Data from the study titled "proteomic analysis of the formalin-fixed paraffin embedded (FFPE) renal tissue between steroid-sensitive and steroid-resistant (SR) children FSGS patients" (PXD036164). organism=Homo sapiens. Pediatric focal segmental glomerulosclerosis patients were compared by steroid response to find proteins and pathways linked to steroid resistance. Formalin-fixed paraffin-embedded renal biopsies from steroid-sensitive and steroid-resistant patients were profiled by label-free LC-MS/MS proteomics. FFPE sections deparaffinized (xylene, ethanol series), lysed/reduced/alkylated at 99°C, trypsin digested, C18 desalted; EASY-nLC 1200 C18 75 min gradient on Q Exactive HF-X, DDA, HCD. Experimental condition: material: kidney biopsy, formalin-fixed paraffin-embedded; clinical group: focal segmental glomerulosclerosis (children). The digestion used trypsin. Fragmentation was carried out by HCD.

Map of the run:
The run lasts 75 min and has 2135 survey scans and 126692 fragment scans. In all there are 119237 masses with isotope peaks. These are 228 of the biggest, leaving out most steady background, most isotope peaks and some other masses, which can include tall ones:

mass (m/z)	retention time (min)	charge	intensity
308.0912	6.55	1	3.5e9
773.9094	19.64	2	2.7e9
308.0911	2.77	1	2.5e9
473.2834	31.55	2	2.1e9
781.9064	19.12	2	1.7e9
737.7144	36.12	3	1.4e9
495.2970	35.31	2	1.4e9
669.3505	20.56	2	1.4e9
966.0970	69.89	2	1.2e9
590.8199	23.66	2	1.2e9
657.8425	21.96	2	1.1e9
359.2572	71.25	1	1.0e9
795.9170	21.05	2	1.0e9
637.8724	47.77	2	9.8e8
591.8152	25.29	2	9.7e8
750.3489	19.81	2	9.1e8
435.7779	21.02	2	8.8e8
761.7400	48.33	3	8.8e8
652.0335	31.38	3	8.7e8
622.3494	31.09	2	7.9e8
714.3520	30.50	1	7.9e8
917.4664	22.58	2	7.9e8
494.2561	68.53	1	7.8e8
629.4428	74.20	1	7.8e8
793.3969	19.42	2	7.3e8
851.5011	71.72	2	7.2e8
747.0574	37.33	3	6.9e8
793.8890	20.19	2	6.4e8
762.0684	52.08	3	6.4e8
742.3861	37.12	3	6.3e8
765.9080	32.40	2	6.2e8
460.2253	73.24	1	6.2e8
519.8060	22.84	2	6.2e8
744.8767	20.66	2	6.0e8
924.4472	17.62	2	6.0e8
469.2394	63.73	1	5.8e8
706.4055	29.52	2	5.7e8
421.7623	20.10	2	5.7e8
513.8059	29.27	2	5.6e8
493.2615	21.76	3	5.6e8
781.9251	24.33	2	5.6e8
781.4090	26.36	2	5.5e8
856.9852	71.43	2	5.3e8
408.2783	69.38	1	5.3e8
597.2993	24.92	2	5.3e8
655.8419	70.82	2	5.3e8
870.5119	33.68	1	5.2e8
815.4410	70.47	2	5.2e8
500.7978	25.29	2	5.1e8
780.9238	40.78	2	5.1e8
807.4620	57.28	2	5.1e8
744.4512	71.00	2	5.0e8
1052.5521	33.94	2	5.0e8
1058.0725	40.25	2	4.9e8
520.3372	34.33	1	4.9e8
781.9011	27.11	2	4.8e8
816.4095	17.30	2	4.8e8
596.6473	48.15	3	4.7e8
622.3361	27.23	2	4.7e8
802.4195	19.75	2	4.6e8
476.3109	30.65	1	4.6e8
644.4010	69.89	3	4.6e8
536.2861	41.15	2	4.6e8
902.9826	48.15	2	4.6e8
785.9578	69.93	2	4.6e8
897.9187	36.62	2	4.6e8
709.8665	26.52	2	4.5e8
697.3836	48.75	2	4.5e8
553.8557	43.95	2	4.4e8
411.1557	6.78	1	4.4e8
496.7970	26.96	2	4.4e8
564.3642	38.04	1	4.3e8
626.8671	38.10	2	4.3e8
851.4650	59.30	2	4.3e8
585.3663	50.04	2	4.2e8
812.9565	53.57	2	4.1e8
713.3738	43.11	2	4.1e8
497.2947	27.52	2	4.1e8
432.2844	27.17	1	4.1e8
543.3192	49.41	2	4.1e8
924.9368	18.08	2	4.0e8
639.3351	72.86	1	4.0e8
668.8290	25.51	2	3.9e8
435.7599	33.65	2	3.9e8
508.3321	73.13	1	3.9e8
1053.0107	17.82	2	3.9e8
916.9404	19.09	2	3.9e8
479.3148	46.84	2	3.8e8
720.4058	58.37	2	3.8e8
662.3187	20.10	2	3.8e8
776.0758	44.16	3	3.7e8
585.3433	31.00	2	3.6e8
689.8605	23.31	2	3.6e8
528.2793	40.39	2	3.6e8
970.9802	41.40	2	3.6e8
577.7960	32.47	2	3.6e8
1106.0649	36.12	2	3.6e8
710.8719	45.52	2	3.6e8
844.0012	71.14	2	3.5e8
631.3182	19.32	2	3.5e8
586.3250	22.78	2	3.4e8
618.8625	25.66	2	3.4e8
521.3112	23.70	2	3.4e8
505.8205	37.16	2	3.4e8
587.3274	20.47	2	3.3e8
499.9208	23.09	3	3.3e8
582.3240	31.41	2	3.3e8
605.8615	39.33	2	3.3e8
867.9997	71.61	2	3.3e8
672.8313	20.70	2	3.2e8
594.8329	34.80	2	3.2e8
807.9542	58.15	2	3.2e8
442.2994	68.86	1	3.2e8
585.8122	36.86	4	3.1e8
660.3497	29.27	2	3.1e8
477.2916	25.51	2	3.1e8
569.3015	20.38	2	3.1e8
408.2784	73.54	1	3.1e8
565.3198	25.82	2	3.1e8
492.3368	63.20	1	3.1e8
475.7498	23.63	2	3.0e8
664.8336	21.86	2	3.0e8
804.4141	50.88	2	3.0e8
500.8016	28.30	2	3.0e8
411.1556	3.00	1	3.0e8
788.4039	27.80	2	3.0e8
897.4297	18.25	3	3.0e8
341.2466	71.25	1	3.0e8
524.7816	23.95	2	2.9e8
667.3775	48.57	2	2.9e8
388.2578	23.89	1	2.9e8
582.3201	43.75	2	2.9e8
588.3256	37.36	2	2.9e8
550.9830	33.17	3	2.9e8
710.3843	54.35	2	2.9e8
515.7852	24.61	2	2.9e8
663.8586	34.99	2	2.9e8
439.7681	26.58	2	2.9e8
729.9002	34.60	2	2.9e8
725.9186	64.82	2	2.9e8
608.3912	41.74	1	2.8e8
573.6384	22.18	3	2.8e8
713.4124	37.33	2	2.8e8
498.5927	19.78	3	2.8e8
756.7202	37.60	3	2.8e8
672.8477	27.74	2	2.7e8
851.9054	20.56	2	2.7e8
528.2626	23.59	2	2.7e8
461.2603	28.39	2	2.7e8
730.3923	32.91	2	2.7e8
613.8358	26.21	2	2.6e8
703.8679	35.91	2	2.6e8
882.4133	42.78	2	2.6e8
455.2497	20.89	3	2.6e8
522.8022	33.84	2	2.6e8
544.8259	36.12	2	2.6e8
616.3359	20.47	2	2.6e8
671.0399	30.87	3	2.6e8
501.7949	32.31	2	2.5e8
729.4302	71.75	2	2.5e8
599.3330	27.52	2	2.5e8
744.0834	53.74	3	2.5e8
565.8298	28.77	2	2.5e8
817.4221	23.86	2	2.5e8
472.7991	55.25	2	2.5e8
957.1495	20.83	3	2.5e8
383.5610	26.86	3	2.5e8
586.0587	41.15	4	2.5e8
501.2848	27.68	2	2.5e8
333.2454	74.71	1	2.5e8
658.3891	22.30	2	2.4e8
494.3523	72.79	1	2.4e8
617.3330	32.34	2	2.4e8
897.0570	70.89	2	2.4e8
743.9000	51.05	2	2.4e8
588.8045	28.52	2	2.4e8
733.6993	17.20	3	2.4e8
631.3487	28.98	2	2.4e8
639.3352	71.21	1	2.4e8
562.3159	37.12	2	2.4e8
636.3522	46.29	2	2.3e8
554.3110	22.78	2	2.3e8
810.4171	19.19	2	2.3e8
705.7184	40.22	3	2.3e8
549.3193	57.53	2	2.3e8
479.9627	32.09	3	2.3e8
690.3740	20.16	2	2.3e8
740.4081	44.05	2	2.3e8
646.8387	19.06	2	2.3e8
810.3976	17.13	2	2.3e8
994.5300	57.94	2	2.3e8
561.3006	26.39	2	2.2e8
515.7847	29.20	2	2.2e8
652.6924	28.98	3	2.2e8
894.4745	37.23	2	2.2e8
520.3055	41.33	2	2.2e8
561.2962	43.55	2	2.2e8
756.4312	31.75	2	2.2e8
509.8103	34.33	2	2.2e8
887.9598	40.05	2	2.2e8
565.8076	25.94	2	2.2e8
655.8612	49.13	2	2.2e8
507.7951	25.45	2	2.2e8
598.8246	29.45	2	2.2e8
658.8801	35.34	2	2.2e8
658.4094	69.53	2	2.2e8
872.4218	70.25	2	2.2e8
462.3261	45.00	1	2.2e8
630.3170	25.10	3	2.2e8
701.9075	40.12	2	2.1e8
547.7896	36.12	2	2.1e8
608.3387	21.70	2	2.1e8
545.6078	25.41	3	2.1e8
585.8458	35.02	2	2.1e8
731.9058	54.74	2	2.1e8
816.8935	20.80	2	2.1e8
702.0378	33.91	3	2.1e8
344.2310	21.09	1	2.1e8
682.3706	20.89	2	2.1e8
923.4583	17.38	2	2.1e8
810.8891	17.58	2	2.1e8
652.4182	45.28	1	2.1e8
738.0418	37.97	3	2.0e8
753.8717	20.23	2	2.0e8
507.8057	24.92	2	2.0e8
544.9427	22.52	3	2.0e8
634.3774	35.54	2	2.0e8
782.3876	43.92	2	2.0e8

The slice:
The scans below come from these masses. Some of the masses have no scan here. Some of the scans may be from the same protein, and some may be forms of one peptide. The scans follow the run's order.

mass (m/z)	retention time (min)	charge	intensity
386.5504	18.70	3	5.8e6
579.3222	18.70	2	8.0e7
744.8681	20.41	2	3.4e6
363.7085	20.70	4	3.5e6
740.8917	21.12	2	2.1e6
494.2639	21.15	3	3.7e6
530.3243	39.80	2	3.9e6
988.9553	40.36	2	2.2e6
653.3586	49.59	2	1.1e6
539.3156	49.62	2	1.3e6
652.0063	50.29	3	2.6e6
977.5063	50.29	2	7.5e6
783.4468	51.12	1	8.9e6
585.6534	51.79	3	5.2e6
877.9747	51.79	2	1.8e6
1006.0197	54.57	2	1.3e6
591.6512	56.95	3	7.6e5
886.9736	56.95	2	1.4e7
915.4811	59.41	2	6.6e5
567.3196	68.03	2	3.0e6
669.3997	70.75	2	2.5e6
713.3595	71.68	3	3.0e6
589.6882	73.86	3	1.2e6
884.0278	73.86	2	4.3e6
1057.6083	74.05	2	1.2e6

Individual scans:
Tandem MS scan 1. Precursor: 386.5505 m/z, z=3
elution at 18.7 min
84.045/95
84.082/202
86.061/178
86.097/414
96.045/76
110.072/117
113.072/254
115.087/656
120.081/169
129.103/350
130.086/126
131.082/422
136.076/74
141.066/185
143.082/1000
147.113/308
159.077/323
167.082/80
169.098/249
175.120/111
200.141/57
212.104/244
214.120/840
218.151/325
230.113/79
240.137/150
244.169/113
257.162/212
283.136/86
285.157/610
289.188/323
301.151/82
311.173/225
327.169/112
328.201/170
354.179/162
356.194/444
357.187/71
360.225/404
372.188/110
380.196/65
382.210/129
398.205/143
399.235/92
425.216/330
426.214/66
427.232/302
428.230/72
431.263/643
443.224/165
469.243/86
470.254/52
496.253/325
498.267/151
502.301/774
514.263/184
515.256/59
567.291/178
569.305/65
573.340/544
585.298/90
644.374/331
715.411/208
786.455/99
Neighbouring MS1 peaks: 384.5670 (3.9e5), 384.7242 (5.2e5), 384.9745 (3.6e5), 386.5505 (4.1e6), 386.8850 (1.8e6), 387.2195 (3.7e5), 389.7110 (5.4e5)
Potential peptides: {"AQTAPTKTSPR": "85%"}
Protein: E3 ubiquitin-protein ligase TRIP12 (TRIP12, Q14669)
Fragment assignments:
84.045/95 immonium Q-NH3
84.082/202 immonium K-NH3
86.061/178 none
86.097/414 none
96.045/76 none
110.072/117 none
113.072/254 none
115.087/656 none
120.081/169 none
129.103/350 none
130.086/126 none
131.082/422 none
136.076/74 none
141.066/185 none
143.082/1000 none
147.113/308 none
159.077/323 none
167.082/80 none
169.098/249 none
175.120/111 y1
200.141/57 none
212.104/244 none
214.120/840 none
218.151/325 none
230.113/79 none
240.137/150 none
244.169/113 none
257.162/212 none
283.136/86 b3-H2O
285.157/610 none
289.188/323 none
301.151/82 b3
311.173/225 none
327.169/112 none
328.201/170 none
354.179/162 b4-H2O
356.194/444 none
357.187/71 none
360.225/404 none
372.188/110 b4
380.196/65 none
382.210/129 none
398.205/143 none
399.235/92 none
425.216/330 none
426.214/66 none
427.232/302 none
428.230/72 none
431.263/643 none
443.224/165 y4-NH3
469.243/86 b5
470.254/52 none
496.253/325 none
498.267/151 none
502.301/774 none
514.263/184 none
515.256/59 none
567.291/178 none
569.305/65 none
573.340/544 none
585.298/90 none
644.374/331 none
715.411/208 none
786.455/99 y7

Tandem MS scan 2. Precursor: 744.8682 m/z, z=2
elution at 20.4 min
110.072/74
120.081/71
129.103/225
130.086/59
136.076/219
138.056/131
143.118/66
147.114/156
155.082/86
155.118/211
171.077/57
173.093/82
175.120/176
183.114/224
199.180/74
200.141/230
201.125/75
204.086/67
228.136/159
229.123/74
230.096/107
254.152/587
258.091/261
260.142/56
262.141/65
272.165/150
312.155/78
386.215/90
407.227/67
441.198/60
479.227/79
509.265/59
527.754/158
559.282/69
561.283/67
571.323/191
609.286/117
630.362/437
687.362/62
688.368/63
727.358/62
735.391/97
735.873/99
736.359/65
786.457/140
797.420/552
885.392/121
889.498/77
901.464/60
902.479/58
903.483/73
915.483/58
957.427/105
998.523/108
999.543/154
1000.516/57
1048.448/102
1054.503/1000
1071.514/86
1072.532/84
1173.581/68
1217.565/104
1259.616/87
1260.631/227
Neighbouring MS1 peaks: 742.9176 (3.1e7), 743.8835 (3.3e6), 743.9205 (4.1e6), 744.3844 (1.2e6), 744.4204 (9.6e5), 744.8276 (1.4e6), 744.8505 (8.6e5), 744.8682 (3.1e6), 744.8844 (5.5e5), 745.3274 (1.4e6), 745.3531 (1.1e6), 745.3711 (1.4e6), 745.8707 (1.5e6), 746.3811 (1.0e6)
Potential peptides: {"ATVYPC[Carbamidomethyl]PEPAVER": "99%"}
Protein: V-type proton ATPase 116 kDa subunit a 4 (ATP6V0A4, Q9HBG4)
Fragment assignments:
110.072/74 none
120.081/71 none
129.103/225 none
130.086/59 none
136.076/219 immonium Y
138.056/131 none
143.118/66 none
147.114/156 none
155.082/86 b2-H2O
155.118/211 none
171.077/57 none
173.093/82 b2
175.120/176 y1
183.114/224 int(TV-H2O)
199.180/74 none
200.141/230 none
201.125/75 int(TV)
204.086/67 none
228.136/159 none
229.123/74 none
230.096/107 int(PC[Carbamidomethyl]-CO)
254.152/587 b3-H2O
258.091/261 int(PC[Carbamidomethyl])
260.142/56 none
262.141/65 none
272.165/150 b3
312.155/78 none
386.215/90 none
407.227/67 none
441.198/60 none
479.227/79 y8 2+
509.265/59 none
527.754/158 y9 2+
559.282/69 none
561.283/67 none
571.323/191 y5
609.286/117 y10 2+
630.362/437 none
687.362/62 none
688.368/63 none
727.358/62 none
735.391/97 none
735.873/99 none
736.359/65 prec-NH3 2+
786.457/140 none
797.420/552 y7
885.392/121 none
889.498/77 none
901.464/60 none
902.479/58 none
903.483/73 none
915.483/58 none
957.427/105 none
998.523/108 none
999.543/154 none
1000.516/57 none
1048.448/102 none
1054.503/1000 y9
1071.514/86 none
1072.532/84 none
1173.581/68 none
1217.565/104 y10
1259.616/87 none
1260.631/227 none

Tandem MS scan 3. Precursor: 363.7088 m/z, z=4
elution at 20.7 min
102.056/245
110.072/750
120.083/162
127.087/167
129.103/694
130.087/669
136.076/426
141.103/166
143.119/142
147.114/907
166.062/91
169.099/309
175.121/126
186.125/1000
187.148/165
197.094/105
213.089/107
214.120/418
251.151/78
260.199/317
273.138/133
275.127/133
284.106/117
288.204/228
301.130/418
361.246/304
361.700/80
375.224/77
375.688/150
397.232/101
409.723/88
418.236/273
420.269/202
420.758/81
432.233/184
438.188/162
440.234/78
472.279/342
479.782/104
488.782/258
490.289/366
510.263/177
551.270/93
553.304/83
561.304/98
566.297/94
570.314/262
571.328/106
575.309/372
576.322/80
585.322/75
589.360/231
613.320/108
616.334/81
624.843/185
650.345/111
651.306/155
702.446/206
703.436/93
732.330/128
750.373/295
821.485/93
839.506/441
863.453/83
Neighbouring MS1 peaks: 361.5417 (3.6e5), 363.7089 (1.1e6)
Potential peptides: {"VNVYHHLVETLK": "99%"}
Protein: Glutathione hydrolase 5 proenzyme (GGT5, P36269)
Fragment assignments:
102.056/245 immonium E
110.072/750 immonium H
120.083/162 none
127.087/167 none
129.103/694 y1-H2O
130.087/669 y1-NH3
136.076/426 immonium Y
141.103/166 none
143.119/142 none
147.114/907 y1
166.062/91 none
169.099/309 none
175.121/126 none
186.125/1000 a2
187.148/165 none
197.094/105 b2-NH3
213.089/107 none
214.120/418 b2
251.151/78 int(HL)
260.199/317 y2
273.138/133 int(YH-CO)
275.127/133 int(HH)
284.106/117 none
288.204/228 none
301.130/418 int(YH)
361.246/304 y3
361.700/80 none
375.224/77 none
375.688/150 b6 2+
397.232/101 none
409.723/88 none
418.236/273 none
420.269/202 none
420.758/81 none
432.233/184 b7 2+
438.188/162 int(YHH)
440.234/78 none
472.279/342 y4-H2O
479.782/104 y8-H2O 2+
488.782/258 y8 2+
490.289/366 y4
510.263/177 none
551.270/93 none
553.304/83 none
561.304/98 y9-H2O 2+
566.297/94 none
570.314/262 y9 2+
571.328/106 none
575.309/372 none
576.322/80 none
585.322/75 a5
589.360/231 y5
613.320/108 b5
616.334/81 none
624.843/185 none
650.345/111 none
651.306/155 none
702.446/206 y6
703.436/93 none
732.330/128 none
750.373/295 b6
821.485/93 y7-H2O
839.506/441 y7
863.453/83 b7

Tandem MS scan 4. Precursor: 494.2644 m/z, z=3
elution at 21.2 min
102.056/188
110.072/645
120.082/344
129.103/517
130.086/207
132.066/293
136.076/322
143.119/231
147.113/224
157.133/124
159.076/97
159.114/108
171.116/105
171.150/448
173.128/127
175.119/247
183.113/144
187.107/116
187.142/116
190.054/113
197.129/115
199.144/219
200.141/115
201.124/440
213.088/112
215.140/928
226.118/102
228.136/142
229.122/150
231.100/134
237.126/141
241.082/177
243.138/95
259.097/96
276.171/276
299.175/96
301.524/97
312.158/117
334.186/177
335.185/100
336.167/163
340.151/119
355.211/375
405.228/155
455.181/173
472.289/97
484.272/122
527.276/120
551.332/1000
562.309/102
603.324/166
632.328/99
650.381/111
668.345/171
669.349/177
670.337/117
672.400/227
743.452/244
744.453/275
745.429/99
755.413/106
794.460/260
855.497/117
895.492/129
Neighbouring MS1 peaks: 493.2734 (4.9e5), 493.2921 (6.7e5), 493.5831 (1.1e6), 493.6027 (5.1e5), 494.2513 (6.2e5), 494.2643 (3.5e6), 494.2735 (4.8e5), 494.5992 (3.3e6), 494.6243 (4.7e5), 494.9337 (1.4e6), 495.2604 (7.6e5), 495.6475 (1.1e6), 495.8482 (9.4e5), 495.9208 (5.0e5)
Potential peptides: {"EEVDLTGSVPVHAK": "99%"}
Protein: Leucine--tRNA ligase, mitochondrial (LARS2, Q15031)
Fragment assignments:
102.056/188 a1
110.072/645 immonium H
120.082/344 none
129.103/517 y1-H2O
130.086/207 y1-NH3
132.066/293 none
136.076/322 none
143.119/231 none
147.113/224 y1
157.133/124 none
159.076/97 none
159.114/108 none
171.116/105 none
171.150/448 none
173.128/127 none
175.119/247 none
183.113/144 none
187.107/116 none
187.142/116 none
190.054/113 none
197.129/115 none
199.144/219 none
200.141/115 y2-H2O
201.124/440 y2-NH3
213.088/112 none
215.140/928 none
226.118/102 none
228.136/142 none
229.122/150 none
231.100/134 a2
237.126/141 none
241.082/177 b2-H2O
243.138/95 none
259.097/96 b2
276.171/276 y5 2+
299.175/96 none
301.524/97 none
312.158/117 none
334.186/177 int(PVH)
335.185/100 none
336.167/163 none
340.151/119 b3-H2O
355.211/375 y3
405.228/155 int(PVHA)
455.181/173 b4-H2O
472.289/97 none
484.272/122 none
527.276/120 none
551.332/1000 y5
562.309/102 y11 2+
603.324/166 y12-NH3 2+
632.328/99 none
650.381/111 none
668.345/171 none
669.349/177 none
670.337/117 none
672.400/227 none
743.452/244 none
744.453/275 none
745.429/99 none
755.413/106 none
794.460/260 y8
855.497/117 none
895.492/129 y9

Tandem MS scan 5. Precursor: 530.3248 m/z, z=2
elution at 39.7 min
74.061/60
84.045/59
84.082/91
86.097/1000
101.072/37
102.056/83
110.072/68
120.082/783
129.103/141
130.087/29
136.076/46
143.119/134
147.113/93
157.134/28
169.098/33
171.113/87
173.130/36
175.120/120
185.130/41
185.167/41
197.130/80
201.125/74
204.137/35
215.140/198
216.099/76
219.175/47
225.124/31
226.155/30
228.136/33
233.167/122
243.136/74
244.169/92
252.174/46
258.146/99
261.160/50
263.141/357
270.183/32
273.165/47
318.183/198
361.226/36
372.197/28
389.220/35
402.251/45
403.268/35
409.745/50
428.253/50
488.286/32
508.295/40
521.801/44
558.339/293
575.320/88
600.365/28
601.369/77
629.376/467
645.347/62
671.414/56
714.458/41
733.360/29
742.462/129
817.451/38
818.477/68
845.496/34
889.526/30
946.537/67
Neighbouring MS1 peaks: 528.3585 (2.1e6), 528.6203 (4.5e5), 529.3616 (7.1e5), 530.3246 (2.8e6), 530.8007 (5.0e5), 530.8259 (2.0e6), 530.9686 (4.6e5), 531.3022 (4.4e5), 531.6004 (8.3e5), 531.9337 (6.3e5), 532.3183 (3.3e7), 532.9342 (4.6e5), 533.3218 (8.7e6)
Potential peptides: {"LGFIAGVINR": "99%"}
Protein: V-type proton ATPase 116 kDa subunit a 4 (ATP6V0A4, Q9HBG4)
Fragment assignments:
74.061/60 none
84.045/59 none
84.082/91 none
86.097/1000 immonium L/I
101.072/37 none
102.056/83 none
110.072/68 none
120.082/783 immonium F
129.103/141 none
130.087/29 none
136.076/46 none
143.119/134 a2
147.113/93 none
157.134/28 int(IA-CO)
169.098/33 none
171.113/87 b2
173.130/36 none
175.120/120 y1
185.130/41 int(IA)
185.167/41 none
197.130/80 none
201.125/74 none
204.137/35 none
215.140/198 none
216.099/76 none
219.175/47 none
225.124/31 none
226.155/30 none
228.136/33 int(IN)
233.167/122 int(FI-CO)
243.136/74 none
244.169/92 none
252.174/46 none
258.146/99 none
261.160/50 int(FI)
263.141/357 none
270.183/32 int(GVI)
273.165/47 none
318.183/198 b3
361.226/36 none
372.197/28 none
389.220/35 int(GFIA)
402.251/45 y3
403.268/35 none
409.745/50 none
428.253/50 none
488.286/32 none
508.295/40 none
521.801/44 prec-NH3 2+
558.339/293 y5
575.320/88 none
600.365/28 none
601.369/77 none
629.376/467 y6
645.347/62 none
671.414/56 none
714.458/41 none
733.360/29 none
742.462/129 y7
817.451/38 none
818.477/68 none
845.496/34 none
889.526/30 y8
946.537/67 none

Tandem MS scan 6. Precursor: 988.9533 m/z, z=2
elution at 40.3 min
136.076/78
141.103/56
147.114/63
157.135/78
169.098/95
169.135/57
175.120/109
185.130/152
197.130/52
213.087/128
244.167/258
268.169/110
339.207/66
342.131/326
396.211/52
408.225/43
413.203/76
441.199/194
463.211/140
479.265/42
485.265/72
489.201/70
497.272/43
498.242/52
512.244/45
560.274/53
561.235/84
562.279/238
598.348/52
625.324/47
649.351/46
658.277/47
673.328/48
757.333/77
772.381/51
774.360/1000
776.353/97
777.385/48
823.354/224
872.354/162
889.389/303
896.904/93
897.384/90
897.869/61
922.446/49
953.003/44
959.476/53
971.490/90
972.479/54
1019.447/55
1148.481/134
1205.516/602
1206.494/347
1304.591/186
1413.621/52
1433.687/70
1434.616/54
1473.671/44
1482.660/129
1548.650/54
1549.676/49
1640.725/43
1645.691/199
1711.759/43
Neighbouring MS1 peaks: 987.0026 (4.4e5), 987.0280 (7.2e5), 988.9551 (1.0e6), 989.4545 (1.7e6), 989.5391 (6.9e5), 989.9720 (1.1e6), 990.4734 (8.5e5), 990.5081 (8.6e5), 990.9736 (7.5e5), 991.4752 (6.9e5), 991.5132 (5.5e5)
Potential peptides: {"ALFPDEVGC[Carbamidomethyl]VDPDVC[Carbamidomethyl]QR": "99%"}
Protein: Sodium/glucose cotransporter 4 (SLC5A9, Q2M3M2)
Fragment assignments:
136.076/78 none
141.103/56 none
147.114/63 none
157.135/78 a2
169.098/95 none
169.135/57 none
175.120/109 y1
185.130/152 b2
197.130/52 none
213.087/128 int(PD)
244.167/258 none
268.169/110 none
339.207/66 none
342.131/326 int(PDE)
396.211/52 none
408.225/43 none
413.203/76 none
441.199/194 int(PDEV)
463.211/140 y3
479.265/42 none
485.265/72 none
489.201/70 int(FPDE)
497.272/43 none
498.242/52 none
512.244/45 none
560.274/53 none
561.235/84 none
562.279/238 y4
598.348/52 none
625.324/47 none
649.351/46 none
658.277/47 none
673.328/48 b6
757.333/77 y6-NH3
772.381/51 b7
774.360/1000 y6
776.353/97 none
777.385/48 none
823.354/224 y14 2+
872.354/162 y7-NH3
889.389/303 y7
896.904/93 y15 2+
897.384/90 none
897.869/61 none
922.446/49 none
953.003/44 none
959.476/53 none
971.490/90 none
972.479/54 none
1019.447/55 none
1148.481/134 y9
1205.516/602 y10
1206.494/347 none
1304.591/186 y11
1413.621/52 none
1433.687/70 none
1434.616/54 none
1473.671/44 none
1482.660/129 none
1548.650/54 y13
1549.676/49 none
1640.725/43 none
1645.691/199 y14
1711.759/43 none

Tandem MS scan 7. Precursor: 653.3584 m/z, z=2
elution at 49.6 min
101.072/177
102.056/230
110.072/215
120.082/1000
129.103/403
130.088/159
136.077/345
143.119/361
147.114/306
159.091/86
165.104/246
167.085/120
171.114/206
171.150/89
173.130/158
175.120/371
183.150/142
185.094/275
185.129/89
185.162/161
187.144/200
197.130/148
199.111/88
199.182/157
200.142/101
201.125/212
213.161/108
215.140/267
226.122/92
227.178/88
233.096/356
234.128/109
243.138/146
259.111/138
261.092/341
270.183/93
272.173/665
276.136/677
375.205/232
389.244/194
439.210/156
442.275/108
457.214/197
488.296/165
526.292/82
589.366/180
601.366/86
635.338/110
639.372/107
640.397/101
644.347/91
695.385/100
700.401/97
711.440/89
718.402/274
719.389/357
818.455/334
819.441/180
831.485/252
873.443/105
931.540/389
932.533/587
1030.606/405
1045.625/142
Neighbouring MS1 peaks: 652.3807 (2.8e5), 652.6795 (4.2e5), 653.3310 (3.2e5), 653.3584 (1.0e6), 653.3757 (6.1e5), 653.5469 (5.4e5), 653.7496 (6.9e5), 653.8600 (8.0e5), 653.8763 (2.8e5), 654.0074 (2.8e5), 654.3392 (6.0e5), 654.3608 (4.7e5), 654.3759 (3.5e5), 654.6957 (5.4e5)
Potential peptides: {"EMITLETVLEK": "99%"}
Protein: V-type proton ATPase 116 kDa subunit a 4 (ATP6V0A4, Q9HBG4)
Fragment assignments:
101.072/177 none
102.056/230 a1
110.072/215 none
120.082/1000 none
129.103/403 y1-H2O
130.088/159 y1-NH3
136.077/345 none
143.119/361 none
147.114/306 y1
159.091/86 none
165.104/246 none
167.085/120 none
171.114/206 none
171.150/89 none
173.130/158 none
175.120/371 none
183.150/142 none
185.094/275 none
185.129/89 none
185.162/161 none
187.144/200 none
197.130/148 none
199.111/88 none
199.182/157 none
200.142/101 none
201.125/212 none
213.161/108 none
215.140/267 none
226.122/92 none
227.178/88 none
233.096/356 a2
234.128/109 none
243.138/146 none
259.111/138 none
261.092/341 b2
270.183/93 none
272.173/665 none
276.136/677 none
375.205/232 none
389.244/194 y3
439.210/156 none
442.275/108 none
457.214/197 b4-H2O
488.296/165 none
526.292/82 none
589.366/180 y5
601.366/86 none
635.338/110 none
639.372/107 none
640.397/101 none
644.347/91 prec-H2O 2+
695.385/100 none
700.401/97 y6-H2O
711.440/89 none
718.402/274 y6
719.389/357 none
818.455/334 none
819.441/180 none
831.485/252 y7
873.443/105 none
931.540/389 none
932.533/587 y8
1030.606/405 none
1045.625/142 y9

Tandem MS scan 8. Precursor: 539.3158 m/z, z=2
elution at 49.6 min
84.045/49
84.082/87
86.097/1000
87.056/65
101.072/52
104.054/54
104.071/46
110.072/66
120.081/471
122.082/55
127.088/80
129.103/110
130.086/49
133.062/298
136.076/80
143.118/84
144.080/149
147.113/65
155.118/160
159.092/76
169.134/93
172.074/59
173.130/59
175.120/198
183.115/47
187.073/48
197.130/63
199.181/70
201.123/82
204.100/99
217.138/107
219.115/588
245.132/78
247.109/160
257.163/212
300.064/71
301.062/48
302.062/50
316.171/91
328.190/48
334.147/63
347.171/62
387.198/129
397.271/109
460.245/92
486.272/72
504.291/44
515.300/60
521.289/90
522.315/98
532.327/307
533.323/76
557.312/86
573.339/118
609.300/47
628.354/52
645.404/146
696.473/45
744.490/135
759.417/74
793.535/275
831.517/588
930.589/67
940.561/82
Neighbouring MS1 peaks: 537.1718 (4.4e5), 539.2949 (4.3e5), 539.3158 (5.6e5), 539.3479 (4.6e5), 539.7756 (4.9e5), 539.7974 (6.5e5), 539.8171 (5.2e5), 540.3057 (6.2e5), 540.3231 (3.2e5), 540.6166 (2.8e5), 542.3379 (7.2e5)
Potential peptides: {"M[Oxidation]VSVLPIFR": "99%"}
Protein: NHL repeat-containing protein 2 (NHLRC2, Q8NBF2)
Fragment assignments:
84.045/49 none
84.082/87 none
86.097/1000 immonium L/I
87.056/65 none
101.072/52 none
104.054/54 immonium M
104.071/46 none
110.072/66 none
120.081/471 immonium F
122.082/55 none
127.088/80 none
129.103/110 none
130.086/49 none
133.062/298 none
136.076/80 none
143.118/84 none
144.080/149 none
147.113/65 none
155.118/160 none
159.092/76 none
169.134/93 none
172.074/59 none
173.130/59 none
175.120/198 y1
183.115/47 b2-CH4SO
187.073/48 none
197.130/63 none
199.181/70 none
201.123/82 none
204.100/99 none
217.138/107 none
219.115/588 a2
245.132/78 none
247.109/160 b2
257.163/212 none
300.064/71 none
301.062/48 none
302.062/50 none
316.171/91 none
328.190/48 none
334.147/63 b3
347.171/62 none
387.198/129 none
397.271/109 none
460.245/92 none
486.272/72 none
504.291/44 none
515.300/60 y4-NH3
521.289/90 none
522.315/98 none
532.327/307 y4
533.323/76 none
557.312/86 none
573.339/118 none
609.300/47 none
628.354/52 none
645.404/146 y5
696.473/45 none
744.490/135 y6
759.417/74 none
793.535/275 none
831.517/588 y7
930.589/67 y8
940.561/82 none

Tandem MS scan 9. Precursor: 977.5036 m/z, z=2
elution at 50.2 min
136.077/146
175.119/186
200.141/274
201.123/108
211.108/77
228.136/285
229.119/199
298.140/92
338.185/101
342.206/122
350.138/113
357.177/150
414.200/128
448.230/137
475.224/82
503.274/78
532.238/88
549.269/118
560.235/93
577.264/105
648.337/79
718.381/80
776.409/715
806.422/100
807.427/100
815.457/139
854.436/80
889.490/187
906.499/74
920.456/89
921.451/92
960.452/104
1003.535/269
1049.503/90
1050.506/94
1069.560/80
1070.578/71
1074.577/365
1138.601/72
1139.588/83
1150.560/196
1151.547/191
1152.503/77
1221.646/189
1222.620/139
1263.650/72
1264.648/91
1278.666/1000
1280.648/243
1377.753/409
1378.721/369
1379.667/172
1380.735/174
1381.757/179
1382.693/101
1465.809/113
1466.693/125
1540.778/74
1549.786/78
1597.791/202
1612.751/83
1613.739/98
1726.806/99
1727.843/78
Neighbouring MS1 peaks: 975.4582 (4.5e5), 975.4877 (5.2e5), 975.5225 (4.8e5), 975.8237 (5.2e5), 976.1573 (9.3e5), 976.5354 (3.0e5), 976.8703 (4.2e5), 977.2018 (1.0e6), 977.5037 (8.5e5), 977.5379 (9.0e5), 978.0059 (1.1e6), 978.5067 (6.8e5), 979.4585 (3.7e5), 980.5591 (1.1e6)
Potential peptides: {"NLEGYVGFANLPNQVYR": "99%"}
Protein: Septin-7 (SEPTIN7, Q16181)
Fragment assignments:
136.077/146 immonium Y
175.119/186 y1
200.141/274 a2
201.123/108 none
211.108/77 b2-NH3
228.136/285 b2
229.119/199 none
298.140/92 none
338.185/101 y2
342.206/122 none
350.138/113 int(EGY)
357.177/150 b3
414.200/128 b4
448.230/137 none
475.224/82 none
503.274/78 none
532.238/88 none
549.269/118 a5
560.235/93 b5-NH3
577.264/105 b5
648.337/79 none
718.381/80 none
776.409/715 y6
806.422/100 none
807.427/100 none
815.457/139 none
854.436/80 none
889.490/187 y7
906.499/74 none
920.456/89 none
921.451/92 none
960.452/104 none
1003.535/269 y8
1049.503/90 none
1050.506/94 none
1069.560/80 none
1070.578/71 none
1074.577/365 y9
1138.601/72 none
1139.588/83 none
1150.560/196 none
1151.547/191 none
1152.503/77 none
1221.646/189 y10
1222.620/139 none
1263.650/72 none
1264.648/91 none
1278.666/1000 y11
1280.648/243 none
1377.753/409 y12
1378.721/369 none
1379.667/172 none
1380.735/174 none
1381.757/179 none
1382.693/101 none
1465.809/113 none
1466.693/125 none
1540.778/74 y13
1549.786/78 none
1597.791/202 y14
1612.751/83 none
1613.739/98 none
1726.806/99 none
1727.843/78 none
Looks chimeric with: EVIFSDITENSATVSWR (2+, m/z 977.49): 229.119 [b2]; 342.206 [b3]; 448.230 [y3]; 806.422 [y7]; 920.456 [y8]; 1049.503 [y9]; 1150.560 [y10]

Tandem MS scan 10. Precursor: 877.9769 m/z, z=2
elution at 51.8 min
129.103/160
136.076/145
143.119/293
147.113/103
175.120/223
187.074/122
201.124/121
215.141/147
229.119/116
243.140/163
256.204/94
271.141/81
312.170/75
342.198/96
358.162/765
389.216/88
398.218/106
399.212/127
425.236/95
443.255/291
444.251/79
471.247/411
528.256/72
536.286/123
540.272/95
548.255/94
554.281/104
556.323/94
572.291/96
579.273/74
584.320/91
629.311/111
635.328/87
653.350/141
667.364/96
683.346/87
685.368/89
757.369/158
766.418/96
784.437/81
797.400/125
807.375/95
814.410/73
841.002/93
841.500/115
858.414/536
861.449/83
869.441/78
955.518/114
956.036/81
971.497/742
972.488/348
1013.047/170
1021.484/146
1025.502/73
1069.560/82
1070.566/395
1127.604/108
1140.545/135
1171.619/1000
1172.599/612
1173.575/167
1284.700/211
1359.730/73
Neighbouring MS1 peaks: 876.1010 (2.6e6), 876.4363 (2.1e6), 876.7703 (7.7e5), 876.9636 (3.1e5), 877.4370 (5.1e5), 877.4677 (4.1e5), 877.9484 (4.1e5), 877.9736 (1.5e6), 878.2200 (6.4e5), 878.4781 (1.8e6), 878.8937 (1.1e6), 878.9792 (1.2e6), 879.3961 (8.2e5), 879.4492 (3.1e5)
Potential peptides: {"LEDLITVITQTESHR": "99%"}
Protein: V-type proton ATPase 116 kDa subunit a 4 (ATP6V0A4, Q9HBG4)
Fragment assignments:
129.103/160 none
136.076/145 none
143.119/293 none
147.113/103 none
175.120/223 y1
187.074/122 none
201.124/121 int(TV)
215.141/147 a2
229.119/116 int(DL)
243.140/163 b2
256.204/94 none
271.141/81 none
312.170/75 none
342.198/96 none
358.162/765 b3
389.216/88 none
398.218/106 none
399.212/127 y3
425.236/95 none
443.255/291 a4
444.251/79 int(ITQT)
471.247/411 b4
528.256/72 y4
536.286/123 none
540.272/95 none
548.255/94 none
554.281/104 none
556.323/94 none
572.291/96 none
579.273/74 none
584.320/91 none
629.311/111 y5
635.328/87 none
653.350/141 none
667.364/96 b6-H2O
683.346/87 none
685.368/89 none
757.369/158 y6
766.418/96 none
784.437/81 b7
797.400/125 none
807.375/95 none
814.410/73 none
841.002/93 none
841.500/115 none
858.414/536 y7
861.449/83 none
869.441/78 none
955.518/114 none
956.036/81 none
971.497/742 y8
972.488/348 none
1013.047/170 none
1021.484/146 none
1025.502/73 none
1069.560/82 none
1070.566/395 y9
1127.604/108 none
1140.545/135 none
1171.619/1000 y10
1172.599/612 none
1173.575/167 none
1284.700/211 y11
1359.730/73 none

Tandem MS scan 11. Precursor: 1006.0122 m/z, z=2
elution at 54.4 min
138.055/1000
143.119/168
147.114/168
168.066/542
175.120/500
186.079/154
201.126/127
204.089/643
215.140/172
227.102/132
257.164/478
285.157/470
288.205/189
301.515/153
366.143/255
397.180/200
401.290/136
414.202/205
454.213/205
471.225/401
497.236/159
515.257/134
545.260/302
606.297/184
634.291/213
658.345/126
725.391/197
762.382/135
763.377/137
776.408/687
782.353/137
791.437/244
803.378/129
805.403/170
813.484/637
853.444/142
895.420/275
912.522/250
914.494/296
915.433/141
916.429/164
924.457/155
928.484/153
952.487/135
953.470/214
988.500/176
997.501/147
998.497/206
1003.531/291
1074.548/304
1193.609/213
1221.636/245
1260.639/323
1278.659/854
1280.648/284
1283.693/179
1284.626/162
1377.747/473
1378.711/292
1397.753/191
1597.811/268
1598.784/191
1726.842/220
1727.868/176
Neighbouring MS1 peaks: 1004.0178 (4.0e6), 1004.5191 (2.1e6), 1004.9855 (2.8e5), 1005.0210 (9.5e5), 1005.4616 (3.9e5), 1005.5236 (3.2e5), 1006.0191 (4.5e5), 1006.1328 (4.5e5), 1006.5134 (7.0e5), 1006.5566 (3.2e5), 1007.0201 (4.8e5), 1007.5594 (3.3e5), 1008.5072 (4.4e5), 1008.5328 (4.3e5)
Relative to scan 9, the neutral mass is about 57.02 Da heavier. Recurring here: scan 9's y1, y6, y8, y10, y11, y12 and y14. Moved by the same mass: that scan's b2 to 285.157, b3 to 414.202, b4 to 471.225, b5 to 634.291.
Potential peptides: {"[Carbamidomethyl]-NLEGYVGFANLPNQVYR": "70%"}
Protein: Septin-7 (SEPTIN7, Q16181), if the peptide is right
Fragment assignments:
138.055/1000 none
143.119/168 none
147.114/168 none
168.066/542 none
175.120/500 y1
186.079/154 none
201.126/127 none
204.089/643 none
215.140/172 none
227.102/132 none
257.164/478 a2
285.157/470 b2
288.205/189 none
301.515/153 none
366.143/255 none
397.180/200 b3-NH3
401.290/136 none
414.202/205 b3
454.213/205 none
471.225/401 b4
497.236/159 none
515.257/134 none
545.260/302 none
606.297/184 none
634.291/213 b5
658.345/126 none
725.391/197 none
762.382/135 y13-NH3 2+
763.377/137 none
776.408/687 y6
782.353/137 none
791.437/244 none
803.378/129 none
805.403/170 none
813.484/637 none
853.444/142 none
895.420/275 none
912.522/250 none
914.494/296 none
915.433/141 none
916.429/164 none
924.457/155 none
928.484/153 none
952.487/135 none
953.470/214 none
988.500/176 none
997.501/147 prec-NH3 2+
998.497/206 none
1003.531/291 y8
1074.548/304 y9
1193.609/213 none
1221.636/245 y10
1260.639/323 none
1278.659/854 y11
1280.648/284 none
1283.693/179 none
1284.626/162 none
1377.747/473 y12
1378.711/292 none
1397.753/191 none
1597.811/268 y14
1598.784/191 none
1726.842/220 y15
1727.868/176 none

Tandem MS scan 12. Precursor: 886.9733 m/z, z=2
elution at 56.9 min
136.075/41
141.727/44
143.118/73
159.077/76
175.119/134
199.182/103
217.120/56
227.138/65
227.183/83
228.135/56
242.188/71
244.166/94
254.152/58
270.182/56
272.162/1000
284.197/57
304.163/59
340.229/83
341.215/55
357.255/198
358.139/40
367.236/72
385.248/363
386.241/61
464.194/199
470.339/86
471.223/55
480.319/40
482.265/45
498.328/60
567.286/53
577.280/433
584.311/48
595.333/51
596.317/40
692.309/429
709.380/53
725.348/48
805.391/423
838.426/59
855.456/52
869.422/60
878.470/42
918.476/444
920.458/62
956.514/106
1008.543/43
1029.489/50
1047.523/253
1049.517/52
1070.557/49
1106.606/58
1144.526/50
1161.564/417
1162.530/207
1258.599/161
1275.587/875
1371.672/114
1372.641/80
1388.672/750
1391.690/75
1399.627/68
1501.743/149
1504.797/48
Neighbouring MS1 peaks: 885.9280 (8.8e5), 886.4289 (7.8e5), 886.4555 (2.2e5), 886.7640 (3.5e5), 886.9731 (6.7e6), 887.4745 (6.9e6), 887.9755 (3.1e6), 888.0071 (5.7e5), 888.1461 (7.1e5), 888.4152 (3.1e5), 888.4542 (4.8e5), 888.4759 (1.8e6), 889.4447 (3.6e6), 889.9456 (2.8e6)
Potential peptides: {"TGIILNNELLDLC[Carbamidomethyl]ER": "99%"}
Protein: Glutathione hydrolase 5 proenzyme (GGT5, P36269)
Fragment assignments:
136.075/41 none
141.727/44 none
143.118/73 none
159.077/76 b2
175.119/134 y1
199.182/103 none
217.120/56 none
227.138/65 none
227.183/83 none
228.135/56 int(LN)
242.188/71 none
244.166/94 a3
254.152/58 b3-H2O
270.182/56 none
272.162/1000 b3
284.197/57 int(GII)
304.163/59 y2
340.229/83 none
341.215/55 none
357.255/198 none
358.139/40 int(NNE)
367.236/72 b4-H2O
385.248/363 b4
386.241/61 none
464.194/199 y3
470.339/86 a5
471.223/55 int(LNNE)
480.319/40 b5-H2O
482.265/45 none
498.328/60 b5
567.286/53 none
577.280/433 y4
584.311/48 none
595.333/51 none
596.317/40 none
692.309/429 y5
709.380/53 b7-NH3
725.348/48 none
805.391/423 y6
838.426/59 b8-NH3
855.456/52 b8
869.422/60 none
878.470/42 none
918.476/444 y7
920.458/62 none
956.514/106 none
1008.543/43 none
1029.489/50 none
1047.523/253 y8
1049.517/52 none
1070.557/49 none
1106.606/58 none
1144.526/50 y9-NH3
1161.564/417 y9
1162.530/207 none
1258.599/161 none
1275.587/875 y10
1371.672/114 y11-NH3
1372.641/80 none
1388.672/750 y11
1391.690/75 none
1399.627/68 none
1501.743/149 none
1504.797/48 none

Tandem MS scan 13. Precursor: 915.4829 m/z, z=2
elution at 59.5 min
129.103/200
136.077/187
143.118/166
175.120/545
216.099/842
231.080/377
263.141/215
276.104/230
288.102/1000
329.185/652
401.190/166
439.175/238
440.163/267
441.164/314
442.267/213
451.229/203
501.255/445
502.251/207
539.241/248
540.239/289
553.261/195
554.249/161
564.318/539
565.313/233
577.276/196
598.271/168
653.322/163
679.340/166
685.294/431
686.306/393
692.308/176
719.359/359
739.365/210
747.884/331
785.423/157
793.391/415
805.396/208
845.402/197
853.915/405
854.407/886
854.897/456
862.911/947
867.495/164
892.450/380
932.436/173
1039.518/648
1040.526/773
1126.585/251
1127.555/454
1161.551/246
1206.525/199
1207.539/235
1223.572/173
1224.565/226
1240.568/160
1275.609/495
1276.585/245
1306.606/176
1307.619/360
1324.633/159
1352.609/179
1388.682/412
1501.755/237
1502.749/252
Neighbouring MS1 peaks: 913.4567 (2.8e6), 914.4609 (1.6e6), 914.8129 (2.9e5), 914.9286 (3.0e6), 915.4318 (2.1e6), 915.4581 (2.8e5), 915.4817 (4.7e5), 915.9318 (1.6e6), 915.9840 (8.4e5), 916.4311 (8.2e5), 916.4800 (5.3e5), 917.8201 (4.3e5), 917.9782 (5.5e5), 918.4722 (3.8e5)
Compared with scan 12, the neutral mass is about 57.02 Da heavier. Shared peaks include scan 12's y1, y4, y5, y6, y9, y10 and y11. Shifted by that mass: that scan's b2 to 216.099, b3 to 329.185, b4 to 442.267.
Potential peptides: {"[Carbamidomethyl]-TGIILNNELLDLC[Carbamidomethyl]ER": "70%"}
Protein: Glutathione hydrolase 5 proenzyme (GGT5, P36269), if the peptide is right
Fragment assignments:
129.103/200 none
136.077/187 none
143.118/166 none
175.120/545 y1
216.099/842 b2
231.080/377 none
263.141/215 none
276.104/230 none
288.102/1000 none
329.185/652 b3
401.190/166 none
439.175/238 none
440.163/267 none
441.164/314 none
442.267/213 b4
451.229/203 y7-NH3 2+
501.255/445 none
502.251/207 none
539.241/248 none
540.239/289 none
553.261/195 none
554.249/161 none
564.318/539 none
565.313/233 none
577.276/196 y4
598.271/168 none
653.322/163 none
679.340/166 none
685.294/431 none
686.306/393 none
692.308/176 y5
719.359/359 none
739.365/210 none
747.884/331 none
785.423/157 none
793.391/415 none
805.396/208 y6
845.402/197 none
853.915/405 none
854.407/886 none
854.897/456 none
862.911/947 none
867.495/164 none
892.450/380 none
932.436/173 none
1039.518/648 none
1040.526/773 none
1126.585/251 none
1127.555/454 none
1161.551/246 y9
1206.525/199 none
1207.539/235 none
1223.572/173 none
1224.565/226 none
1240.568/160 none
1275.609/495 y10
1276.585/245 none
1306.606/176 none
1307.619/360 none
1324.633/159 none
1352.609/179 none
1388.682/412 y11
1501.755/237 y12
1502.749/252 y12 13C

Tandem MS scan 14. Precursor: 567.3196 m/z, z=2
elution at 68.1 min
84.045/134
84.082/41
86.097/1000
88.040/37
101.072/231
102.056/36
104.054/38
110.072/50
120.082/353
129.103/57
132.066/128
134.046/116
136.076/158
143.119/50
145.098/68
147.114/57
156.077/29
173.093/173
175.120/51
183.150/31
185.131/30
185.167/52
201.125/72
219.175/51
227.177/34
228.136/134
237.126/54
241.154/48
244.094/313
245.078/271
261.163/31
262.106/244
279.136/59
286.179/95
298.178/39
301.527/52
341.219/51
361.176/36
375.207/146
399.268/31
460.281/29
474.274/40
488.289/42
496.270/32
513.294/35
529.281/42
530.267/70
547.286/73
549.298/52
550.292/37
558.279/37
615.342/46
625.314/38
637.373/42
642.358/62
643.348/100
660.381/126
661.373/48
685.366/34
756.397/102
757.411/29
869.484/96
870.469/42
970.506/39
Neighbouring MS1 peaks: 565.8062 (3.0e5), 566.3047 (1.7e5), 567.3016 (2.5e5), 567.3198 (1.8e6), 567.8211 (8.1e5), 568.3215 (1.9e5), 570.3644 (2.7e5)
Potential peptides: {"TALINFLVQD": "99%"}
Protein: Leucine--tRNA ligase, mitochondrial (LARS2, Q15031)
Fragment assignments:
84.045/134 immonium Q-NH3
84.082/41 none
86.097/1000 immonium L/I
88.040/37 immonium D
101.072/231 immonium Q
102.056/36 none
104.054/38 none
110.072/50 none
120.082/353 immonium F
129.103/57 none
132.066/128 none
134.046/116 y1
136.076/158 none
143.119/50 none
145.098/68 a2
147.114/57 none
156.077/29 none
173.093/173 b2
175.120/51 none
183.150/31 none
185.131/30 int(AL)
185.167/52 none
201.125/72 none
219.175/51 none
227.177/34 int(LI)
228.136/134 int(IN)
237.126/54 none
241.154/48 none
244.094/313 y2-H2O
245.078/271 y2-NH3
261.163/31 int(FL)
262.106/244 y2
279.136/59 none
286.179/95 b3
298.178/39 none
301.527/52 none
341.219/51 int(LIN)
361.176/36 y3
375.207/146 int(INF)
399.268/31 b4
460.281/29 none
474.274/40 int(NFLV)
488.289/42 int(LINF)
496.270/32 none
513.294/35 none
529.281/42 none
530.267/70 none
547.286/73 none
549.298/52 none
550.292/37 none
558.279/37 none
615.342/46 none
625.314/38 none
637.373/42 none
642.358/62 b6-H2O
643.348/100 b6-NH3
660.381/126 b6
661.373/48 none
685.366/34 none
756.397/102 none
757.411/29 none
869.484/96 none
870.469/42 none
970.506/39 none

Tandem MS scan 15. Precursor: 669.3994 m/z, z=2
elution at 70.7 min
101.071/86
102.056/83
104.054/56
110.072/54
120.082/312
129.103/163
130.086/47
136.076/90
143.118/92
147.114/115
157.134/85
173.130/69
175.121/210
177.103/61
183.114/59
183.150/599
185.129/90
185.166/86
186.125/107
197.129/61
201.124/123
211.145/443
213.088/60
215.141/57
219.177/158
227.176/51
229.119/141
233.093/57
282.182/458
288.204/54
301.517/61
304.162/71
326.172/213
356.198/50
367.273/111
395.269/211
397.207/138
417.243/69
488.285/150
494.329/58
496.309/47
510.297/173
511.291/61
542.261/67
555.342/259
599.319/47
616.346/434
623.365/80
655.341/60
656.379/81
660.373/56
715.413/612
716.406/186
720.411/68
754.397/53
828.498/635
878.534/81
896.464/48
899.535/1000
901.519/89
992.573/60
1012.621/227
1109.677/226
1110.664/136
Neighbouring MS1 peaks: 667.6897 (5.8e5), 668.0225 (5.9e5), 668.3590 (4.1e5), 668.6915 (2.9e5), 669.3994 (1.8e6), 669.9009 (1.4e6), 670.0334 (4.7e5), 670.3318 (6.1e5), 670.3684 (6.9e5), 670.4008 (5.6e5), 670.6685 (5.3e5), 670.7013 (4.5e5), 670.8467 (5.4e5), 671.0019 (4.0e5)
Potential peptides: {"IDPLALVQAIER": "99%"}
Protein: E3 ubiquitin-protein ligase TRIP12 (TRIP12, Q14669)
Fragment assignments:
101.071/86 immonium Q
102.056/83 immonium E
104.054/56 none
110.072/54 none
120.082/312 none
129.103/163 none
130.086/47 none
136.076/90 none
143.118/92 none
147.114/115 none
157.134/85 int(LA-CO)
173.130/69 none
175.121/210 y1
177.103/61 none
183.114/59 none
183.150/599 int(PL-CO)
185.129/90 int(LA)
185.166/86 none
186.125/107 none
197.129/61 none
201.124/123 a2
211.145/443 int(PL)
213.088/60 int(DP)
215.141/57 none
219.177/158 none
227.176/51 none
229.119/141 b2
233.093/57 none
282.182/458 int(PLA)
288.204/54 none
301.517/61 none
304.162/71 y2
326.172/213 b3
356.198/50 none
367.273/111 none
395.269/211 int(PLAL)
397.207/138 int(DPLA)
417.243/69 y3
488.285/150 y4
494.329/58 none
496.309/47 none
510.297/173 b5
511.291/61 none
542.261/67 none
555.342/259 y10 2+
599.319/47 y5-NH3
616.346/434 y5
623.365/80 none
655.341/60 none
656.379/81 none
660.373/56 none
715.413/612 y6
716.406/186 none
720.411/68 none
754.397/53 none
828.498/635 y7
878.534/81 none
896.464/48 none
899.535/1000 y8
901.519/89 none
992.573/60 none
1012.621/227 y9
1109.677/226 y10
1110.664/136 none

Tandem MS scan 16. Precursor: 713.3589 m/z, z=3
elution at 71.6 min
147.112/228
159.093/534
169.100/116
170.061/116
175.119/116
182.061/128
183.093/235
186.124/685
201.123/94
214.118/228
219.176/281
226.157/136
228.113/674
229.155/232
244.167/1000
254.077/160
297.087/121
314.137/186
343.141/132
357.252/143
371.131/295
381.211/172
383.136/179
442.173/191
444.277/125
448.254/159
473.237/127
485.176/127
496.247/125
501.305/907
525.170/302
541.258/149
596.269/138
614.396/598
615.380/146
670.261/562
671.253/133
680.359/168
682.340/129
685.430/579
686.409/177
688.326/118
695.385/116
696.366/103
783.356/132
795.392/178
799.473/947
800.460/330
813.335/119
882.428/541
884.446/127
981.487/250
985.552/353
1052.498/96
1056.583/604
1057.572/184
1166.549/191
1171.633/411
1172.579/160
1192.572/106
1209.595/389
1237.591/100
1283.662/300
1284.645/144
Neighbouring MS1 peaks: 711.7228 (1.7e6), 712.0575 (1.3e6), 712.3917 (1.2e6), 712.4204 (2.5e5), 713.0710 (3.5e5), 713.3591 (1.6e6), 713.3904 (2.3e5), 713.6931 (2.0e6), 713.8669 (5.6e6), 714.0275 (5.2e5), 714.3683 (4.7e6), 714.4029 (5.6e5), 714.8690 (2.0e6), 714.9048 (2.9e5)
Potential peptides: {"NVPTDINFANAVSDALDSFK": "99%"}
Protein: Glycerophosphocholine cholinephosphodiesterase ENPP6 (ENPP6, Q6UWR7)
Fragment assignments:
147.112/228 y1
159.093/534 none
169.100/116 none
170.061/116 none
175.119/116 none
182.061/128 none
183.093/235 none
186.124/685 a2
201.123/94 none
214.118/228 b2
219.176/281 none
226.157/136 none
228.113/674 none
229.155/232 none
244.167/1000 none
254.077/160 none
297.087/121 none
314.137/186 none
343.141/132 none
357.252/143 none
371.131/295 none
381.211/172 y3
383.136/179 none
442.173/191 none
444.277/125 none
448.254/159 none
473.237/127 none
485.176/127 none
496.247/125 y4
501.305/907 none
525.170/302 none
541.258/149 none
596.269/138 none
614.396/598 none
615.380/146 none
670.261/562 none
671.253/133 none
680.359/168 y6
682.340/129 none
685.430/579 none
686.409/177 none
688.326/118 none
695.385/116 none
696.366/103 none
783.356/132 none
795.392/178 y7
799.473/947 none
800.460/330 none
813.335/119 none
882.428/541 y8
884.446/127 none
981.487/250 y9
985.552/353 none
1052.498/96 none
1056.583/604 none
1057.572/184 none
1166.549/191 y11
1171.633/411 none
1172.579/160 none
1192.572/106 none
1209.595/389 none
1237.591/100 y12
1283.662/300 none
1284.645/144 none

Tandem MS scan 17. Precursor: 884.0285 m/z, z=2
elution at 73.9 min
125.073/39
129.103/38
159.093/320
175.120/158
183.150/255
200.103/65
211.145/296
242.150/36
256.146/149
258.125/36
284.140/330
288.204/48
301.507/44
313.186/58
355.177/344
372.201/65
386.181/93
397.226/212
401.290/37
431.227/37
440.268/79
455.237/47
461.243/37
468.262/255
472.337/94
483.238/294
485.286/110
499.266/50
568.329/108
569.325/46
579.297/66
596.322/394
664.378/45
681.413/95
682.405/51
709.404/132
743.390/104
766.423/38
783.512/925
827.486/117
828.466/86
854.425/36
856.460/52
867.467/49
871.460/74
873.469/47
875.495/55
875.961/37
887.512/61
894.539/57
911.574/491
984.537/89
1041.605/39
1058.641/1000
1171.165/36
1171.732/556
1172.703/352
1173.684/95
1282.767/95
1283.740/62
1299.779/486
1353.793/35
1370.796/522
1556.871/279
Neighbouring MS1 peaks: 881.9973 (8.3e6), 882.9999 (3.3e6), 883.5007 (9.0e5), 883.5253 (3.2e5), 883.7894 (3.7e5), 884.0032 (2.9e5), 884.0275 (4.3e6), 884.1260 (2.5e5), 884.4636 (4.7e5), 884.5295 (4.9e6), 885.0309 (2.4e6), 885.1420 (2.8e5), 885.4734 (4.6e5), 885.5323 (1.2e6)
Potential peptides: {"LPWAQLFQPTIALLR": "99%"}
Protein: Glutathione hydrolase 5 proenzyme (GGT5, P36269)
Fragment assignments:
125.073/39 none
129.103/38 none
159.093/320 immonium W
175.120/158 y1
183.150/255 a2
200.103/65 int(AQ)
211.145/296 b2
242.150/36 int(QL)
256.146/149 int(PW-CO)
258.125/36 int(WA)
284.140/330 int(PW)
288.204/48 y2
301.507/44 none
313.186/58 int(AQL)
355.177/344 int(PWA)
372.201/65 none
386.181/93 int(WAQ)
397.226/212 b3
401.290/37 y3
431.227/37 none
440.268/79 a4
455.237/47 none
461.243/37 none
468.262/255 b4
472.337/94 none
483.238/294 int(PWAQ)
485.286/110 none
499.266/50 int(WAQL)
568.329/108 a5
569.325/46 none
579.297/66 b5-NH3
596.322/394 b5
664.378/45 none
681.413/95 a6
682.405/51 none
709.404/132 b6
743.390/104 int(PWAQLF)
766.423/38 none
783.512/925 y7
827.486/117 y14 2+
828.466/86 none
854.425/36 none
856.460/52 none
867.467/49 none
871.460/74 none
873.469/47 none
875.495/55 prec-NH3 2+
875.961/37 none
887.512/61 none
894.539/57 y8-NH3
911.574/491 y8
984.537/89 b8
1041.605/39 y9-NH3
1058.641/1000 y9
1171.165/36 none
1171.732/556 y10
1172.703/352 none
1173.684/95 none
1282.767/95 y11-NH3
1283.740/62 none
1299.779/486 y11
1353.793/35 y12-NH3
1370.796/522 none
1556.871/279 none

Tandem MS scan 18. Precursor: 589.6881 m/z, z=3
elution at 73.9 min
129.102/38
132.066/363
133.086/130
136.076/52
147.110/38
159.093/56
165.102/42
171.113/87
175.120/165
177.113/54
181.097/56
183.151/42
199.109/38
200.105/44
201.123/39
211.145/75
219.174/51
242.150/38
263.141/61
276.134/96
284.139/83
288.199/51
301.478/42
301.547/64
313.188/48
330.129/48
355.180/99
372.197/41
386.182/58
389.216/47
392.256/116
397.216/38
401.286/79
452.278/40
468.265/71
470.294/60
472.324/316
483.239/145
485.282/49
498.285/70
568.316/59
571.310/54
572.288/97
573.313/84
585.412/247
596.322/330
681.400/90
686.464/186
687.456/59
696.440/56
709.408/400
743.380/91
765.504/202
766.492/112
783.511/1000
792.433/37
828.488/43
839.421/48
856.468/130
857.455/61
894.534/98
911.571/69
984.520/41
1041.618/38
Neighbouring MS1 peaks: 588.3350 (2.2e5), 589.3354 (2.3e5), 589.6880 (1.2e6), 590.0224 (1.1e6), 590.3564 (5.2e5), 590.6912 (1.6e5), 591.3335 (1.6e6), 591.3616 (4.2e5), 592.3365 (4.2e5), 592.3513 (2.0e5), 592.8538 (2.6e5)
The same neutral mass as scan 17, in a different charge state and at about the same time. Shared peaks include that scan's b5, b6, b8, y1, y2, y3, y7 and y8.
Potential peptides: {"LPWAQLFQPTIALLR": "99%"}
Protein: Glutathione hydrolase 5 proenzyme (GGT5, P36269)
Fragment assignments:
129.102/38 none
132.066/363 none
133.086/130 none
136.076/52 none
147.110/38 none
159.093/56 immonium W
165.102/42 none
171.113/87 int(PT-CO)
175.120/165 y1
177.113/54 none
181.097/56 int(PT-H2O)
183.151/42 a2
199.109/38 int(PT)
200.105/44 int(AQ)
201.123/39 none
211.145/75 b2
219.174/51 none
242.150/38 int(QL)
263.141/61 none
276.134/96 int(FQ)
284.139/83 int(PW)
288.199/51 y2
301.478/42 none
301.547/64 none
313.188/48 int(AQL)
330.129/48 none
355.180/99 int(PWA)
372.197/41 none
386.182/58 int(WAQ)
389.216/47 none
392.256/116 y7 2+
397.216/38 b3
401.286/79 y3
452.278/40 none
468.265/71 b4
470.294/60 none
472.324/316 y4
483.239/145 int(PWAQ)
485.282/49 none
498.285/70 none
568.316/59 none
571.310/54 none
572.288/97 none
573.313/84 none
585.412/247 y5
596.322/330 b5
681.400/90 none
686.464/186 y6
687.456/59 none
696.440/56 none
709.408/400 b6
743.380/91 none
765.504/202 y7-H2O
766.492/112 y7-NH3
783.511/1000 y7
792.433/37 none
828.488/43 none
839.421/48 none
856.468/130 b7
857.455/61 none
894.534/98 y8-NH3
911.571/69 y8
984.520/41 b8
1041.618/38 y9-NH3

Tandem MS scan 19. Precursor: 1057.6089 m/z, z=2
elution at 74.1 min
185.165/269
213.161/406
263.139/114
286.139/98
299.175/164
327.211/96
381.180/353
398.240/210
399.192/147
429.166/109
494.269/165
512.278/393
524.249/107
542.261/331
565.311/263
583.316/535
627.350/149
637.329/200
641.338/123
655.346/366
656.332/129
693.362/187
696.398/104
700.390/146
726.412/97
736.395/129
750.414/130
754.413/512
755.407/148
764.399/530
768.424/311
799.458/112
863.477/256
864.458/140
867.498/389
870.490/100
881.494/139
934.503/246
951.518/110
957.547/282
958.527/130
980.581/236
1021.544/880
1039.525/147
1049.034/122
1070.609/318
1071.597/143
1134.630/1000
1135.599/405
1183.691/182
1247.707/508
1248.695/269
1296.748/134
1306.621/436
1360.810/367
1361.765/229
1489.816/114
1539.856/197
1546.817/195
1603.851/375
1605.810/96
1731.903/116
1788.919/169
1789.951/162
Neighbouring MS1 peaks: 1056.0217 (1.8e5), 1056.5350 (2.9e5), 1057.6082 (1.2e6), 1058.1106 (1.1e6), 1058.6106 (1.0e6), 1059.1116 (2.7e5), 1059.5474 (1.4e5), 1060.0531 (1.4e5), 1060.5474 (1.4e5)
Potential peptides: {"LVIGGAGGELIISAVAQAIM[Oxidation]SK": "99%"}
Protein: Glutathione hydrolase 5 proenzyme (GGT5, P36269)
Fragment assignments:
185.165/269 a2
213.161/406 b2
263.139/114 none
286.139/98 none
299.175/164 int(VAQ)
327.211/96 none
381.180/353 y3
398.240/210 none
399.192/147 none
429.166/109 none
494.269/165 y4
512.278/393 none
524.249/107 none
542.261/331 none
565.311/263 y5
583.316/535 none
627.350/149 none
637.329/200 none
641.338/123 none
655.346/366 none
656.332/129 none
693.362/187 y6
696.398/104 none
700.390/146 none
726.412/97 a9
736.395/129 b9-H2O
750.414/130 none
754.413/512 b9
755.407/148 none
764.399/530 y7
768.424/311 none
799.458/112 none
863.477/256 y8
864.458/140 none
867.498/389 b10
870.490/100 none
881.494/139 none
934.503/246 y9
951.518/110 y20 2+
957.547/282 none
958.527/130 none
980.581/236 b11
1021.544/880 y10
1039.525/147 none
1049.034/122 none
1070.609/318 none
1071.597/143 none
1134.630/1000 y11
1135.599/405 none
1183.691/182 none
1247.707/508 y12
1248.695/269 none
1296.748/134 none
1306.621/436 none
1360.810/367 y13
1361.765/229 none
1489.816/114 y14
1539.856/197 none
1546.817/195 none
1603.851/375 y16
1605.810/96 none
1731.903/116 y18
1788.919/169 y19
1789.951/162 none

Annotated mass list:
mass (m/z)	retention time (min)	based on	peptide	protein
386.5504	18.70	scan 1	AQTAPTKTSPR	TRIP12
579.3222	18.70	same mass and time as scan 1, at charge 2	AQTAPTKTSPR	TRIP12
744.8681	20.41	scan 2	ATVYPC[Carbamidomethyl]PEPAVER	ATP6V0A4
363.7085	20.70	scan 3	VNVYHHLVETLK	GGT5
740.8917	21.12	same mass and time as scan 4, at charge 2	EEVDLTGSVPVHAK	LARS2
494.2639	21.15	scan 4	EEVDLTGSVPVHAK	LARS2
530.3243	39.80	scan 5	LGFIAGVINR	ATP6V0A4
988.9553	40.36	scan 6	ALFPDEVGC[Carbamidomethyl]VDPDVC[Carbamidomethyl]QR	SLC5A9
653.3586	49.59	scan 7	EMITLETVLEK	ATP6V0A4
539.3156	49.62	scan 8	M[Oxidation]VSVLPIFR	NHLRC2
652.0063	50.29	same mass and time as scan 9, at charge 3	NLEGYVGFANLPNQVYR	SEPTIN7
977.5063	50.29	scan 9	NLEGYVGFANLPNQVYR	SEPTIN7
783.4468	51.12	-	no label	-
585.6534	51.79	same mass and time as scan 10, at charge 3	LEDLITVITQTESHR	ATP6V0A4
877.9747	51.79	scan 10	LEDLITVITQTESHR	ATP6V0A4
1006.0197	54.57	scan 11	[Carbamidomethyl]-NLEGYVGFANLPNQVYR (uncertain)	SEPTIN7, if the peptide is right
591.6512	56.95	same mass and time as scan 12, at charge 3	TGIILNNELLDLC[Carbamidomethyl]ER	GGT5
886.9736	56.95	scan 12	TGIILNNELLDLC[Carbamidomethyl]ER	GGT5
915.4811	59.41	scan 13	[Carbamidomethyl]-TGIILNNELLDLC[Carbamidomethyl]ER (uncertain)	GGT5, if the peptide is right
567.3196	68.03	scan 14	TALINFLVQD	LARS2
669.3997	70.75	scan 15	IDPLALVQAIER	TRIP12
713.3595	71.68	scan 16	NVPTDINFANAVSDALDSFK	ENPP6
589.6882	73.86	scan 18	LPWAQLFQPTIALLR	GGT5
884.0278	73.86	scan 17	LPWAQLFQPTIALLR	GGT5
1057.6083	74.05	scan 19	LVIGGAGGELIISAVAQAIM[Oxidation]SK	GGT5

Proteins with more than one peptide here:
- Scans 1 and 15: 2 peptides of E3 ubiquitin-protein ligase TRIP12 (TRIP12, Q14669). These scans cover residues 1289-1300 and 1419-1429 of its 1992 residues.
- Scans 2, 5, 7 and 10: 4 peptides of V-type proton ATPase 116 kDa subunit a 4 (ATP6V0A4, Q9HBG4). These scans cover residues 92-102, 170-179, 244-256 and 267-281 of its 840 residues.
- Scans 3, 12, 17, 18 and 19: 4 peptides of Glutathione hydrolase 5 proenzyme (GGT5, P36269). These scans cover residues 157-171, 316-327, 420-434 and 485-506 of its 586 residues. Scan 13 may belong here too.
- Scans 4 and 14: 2 peptides of Leucine--tRNA ligase, mitochondrial (LARS2, Q15031). These scans cover residues 615-628 and 894-903 of its 903 residues.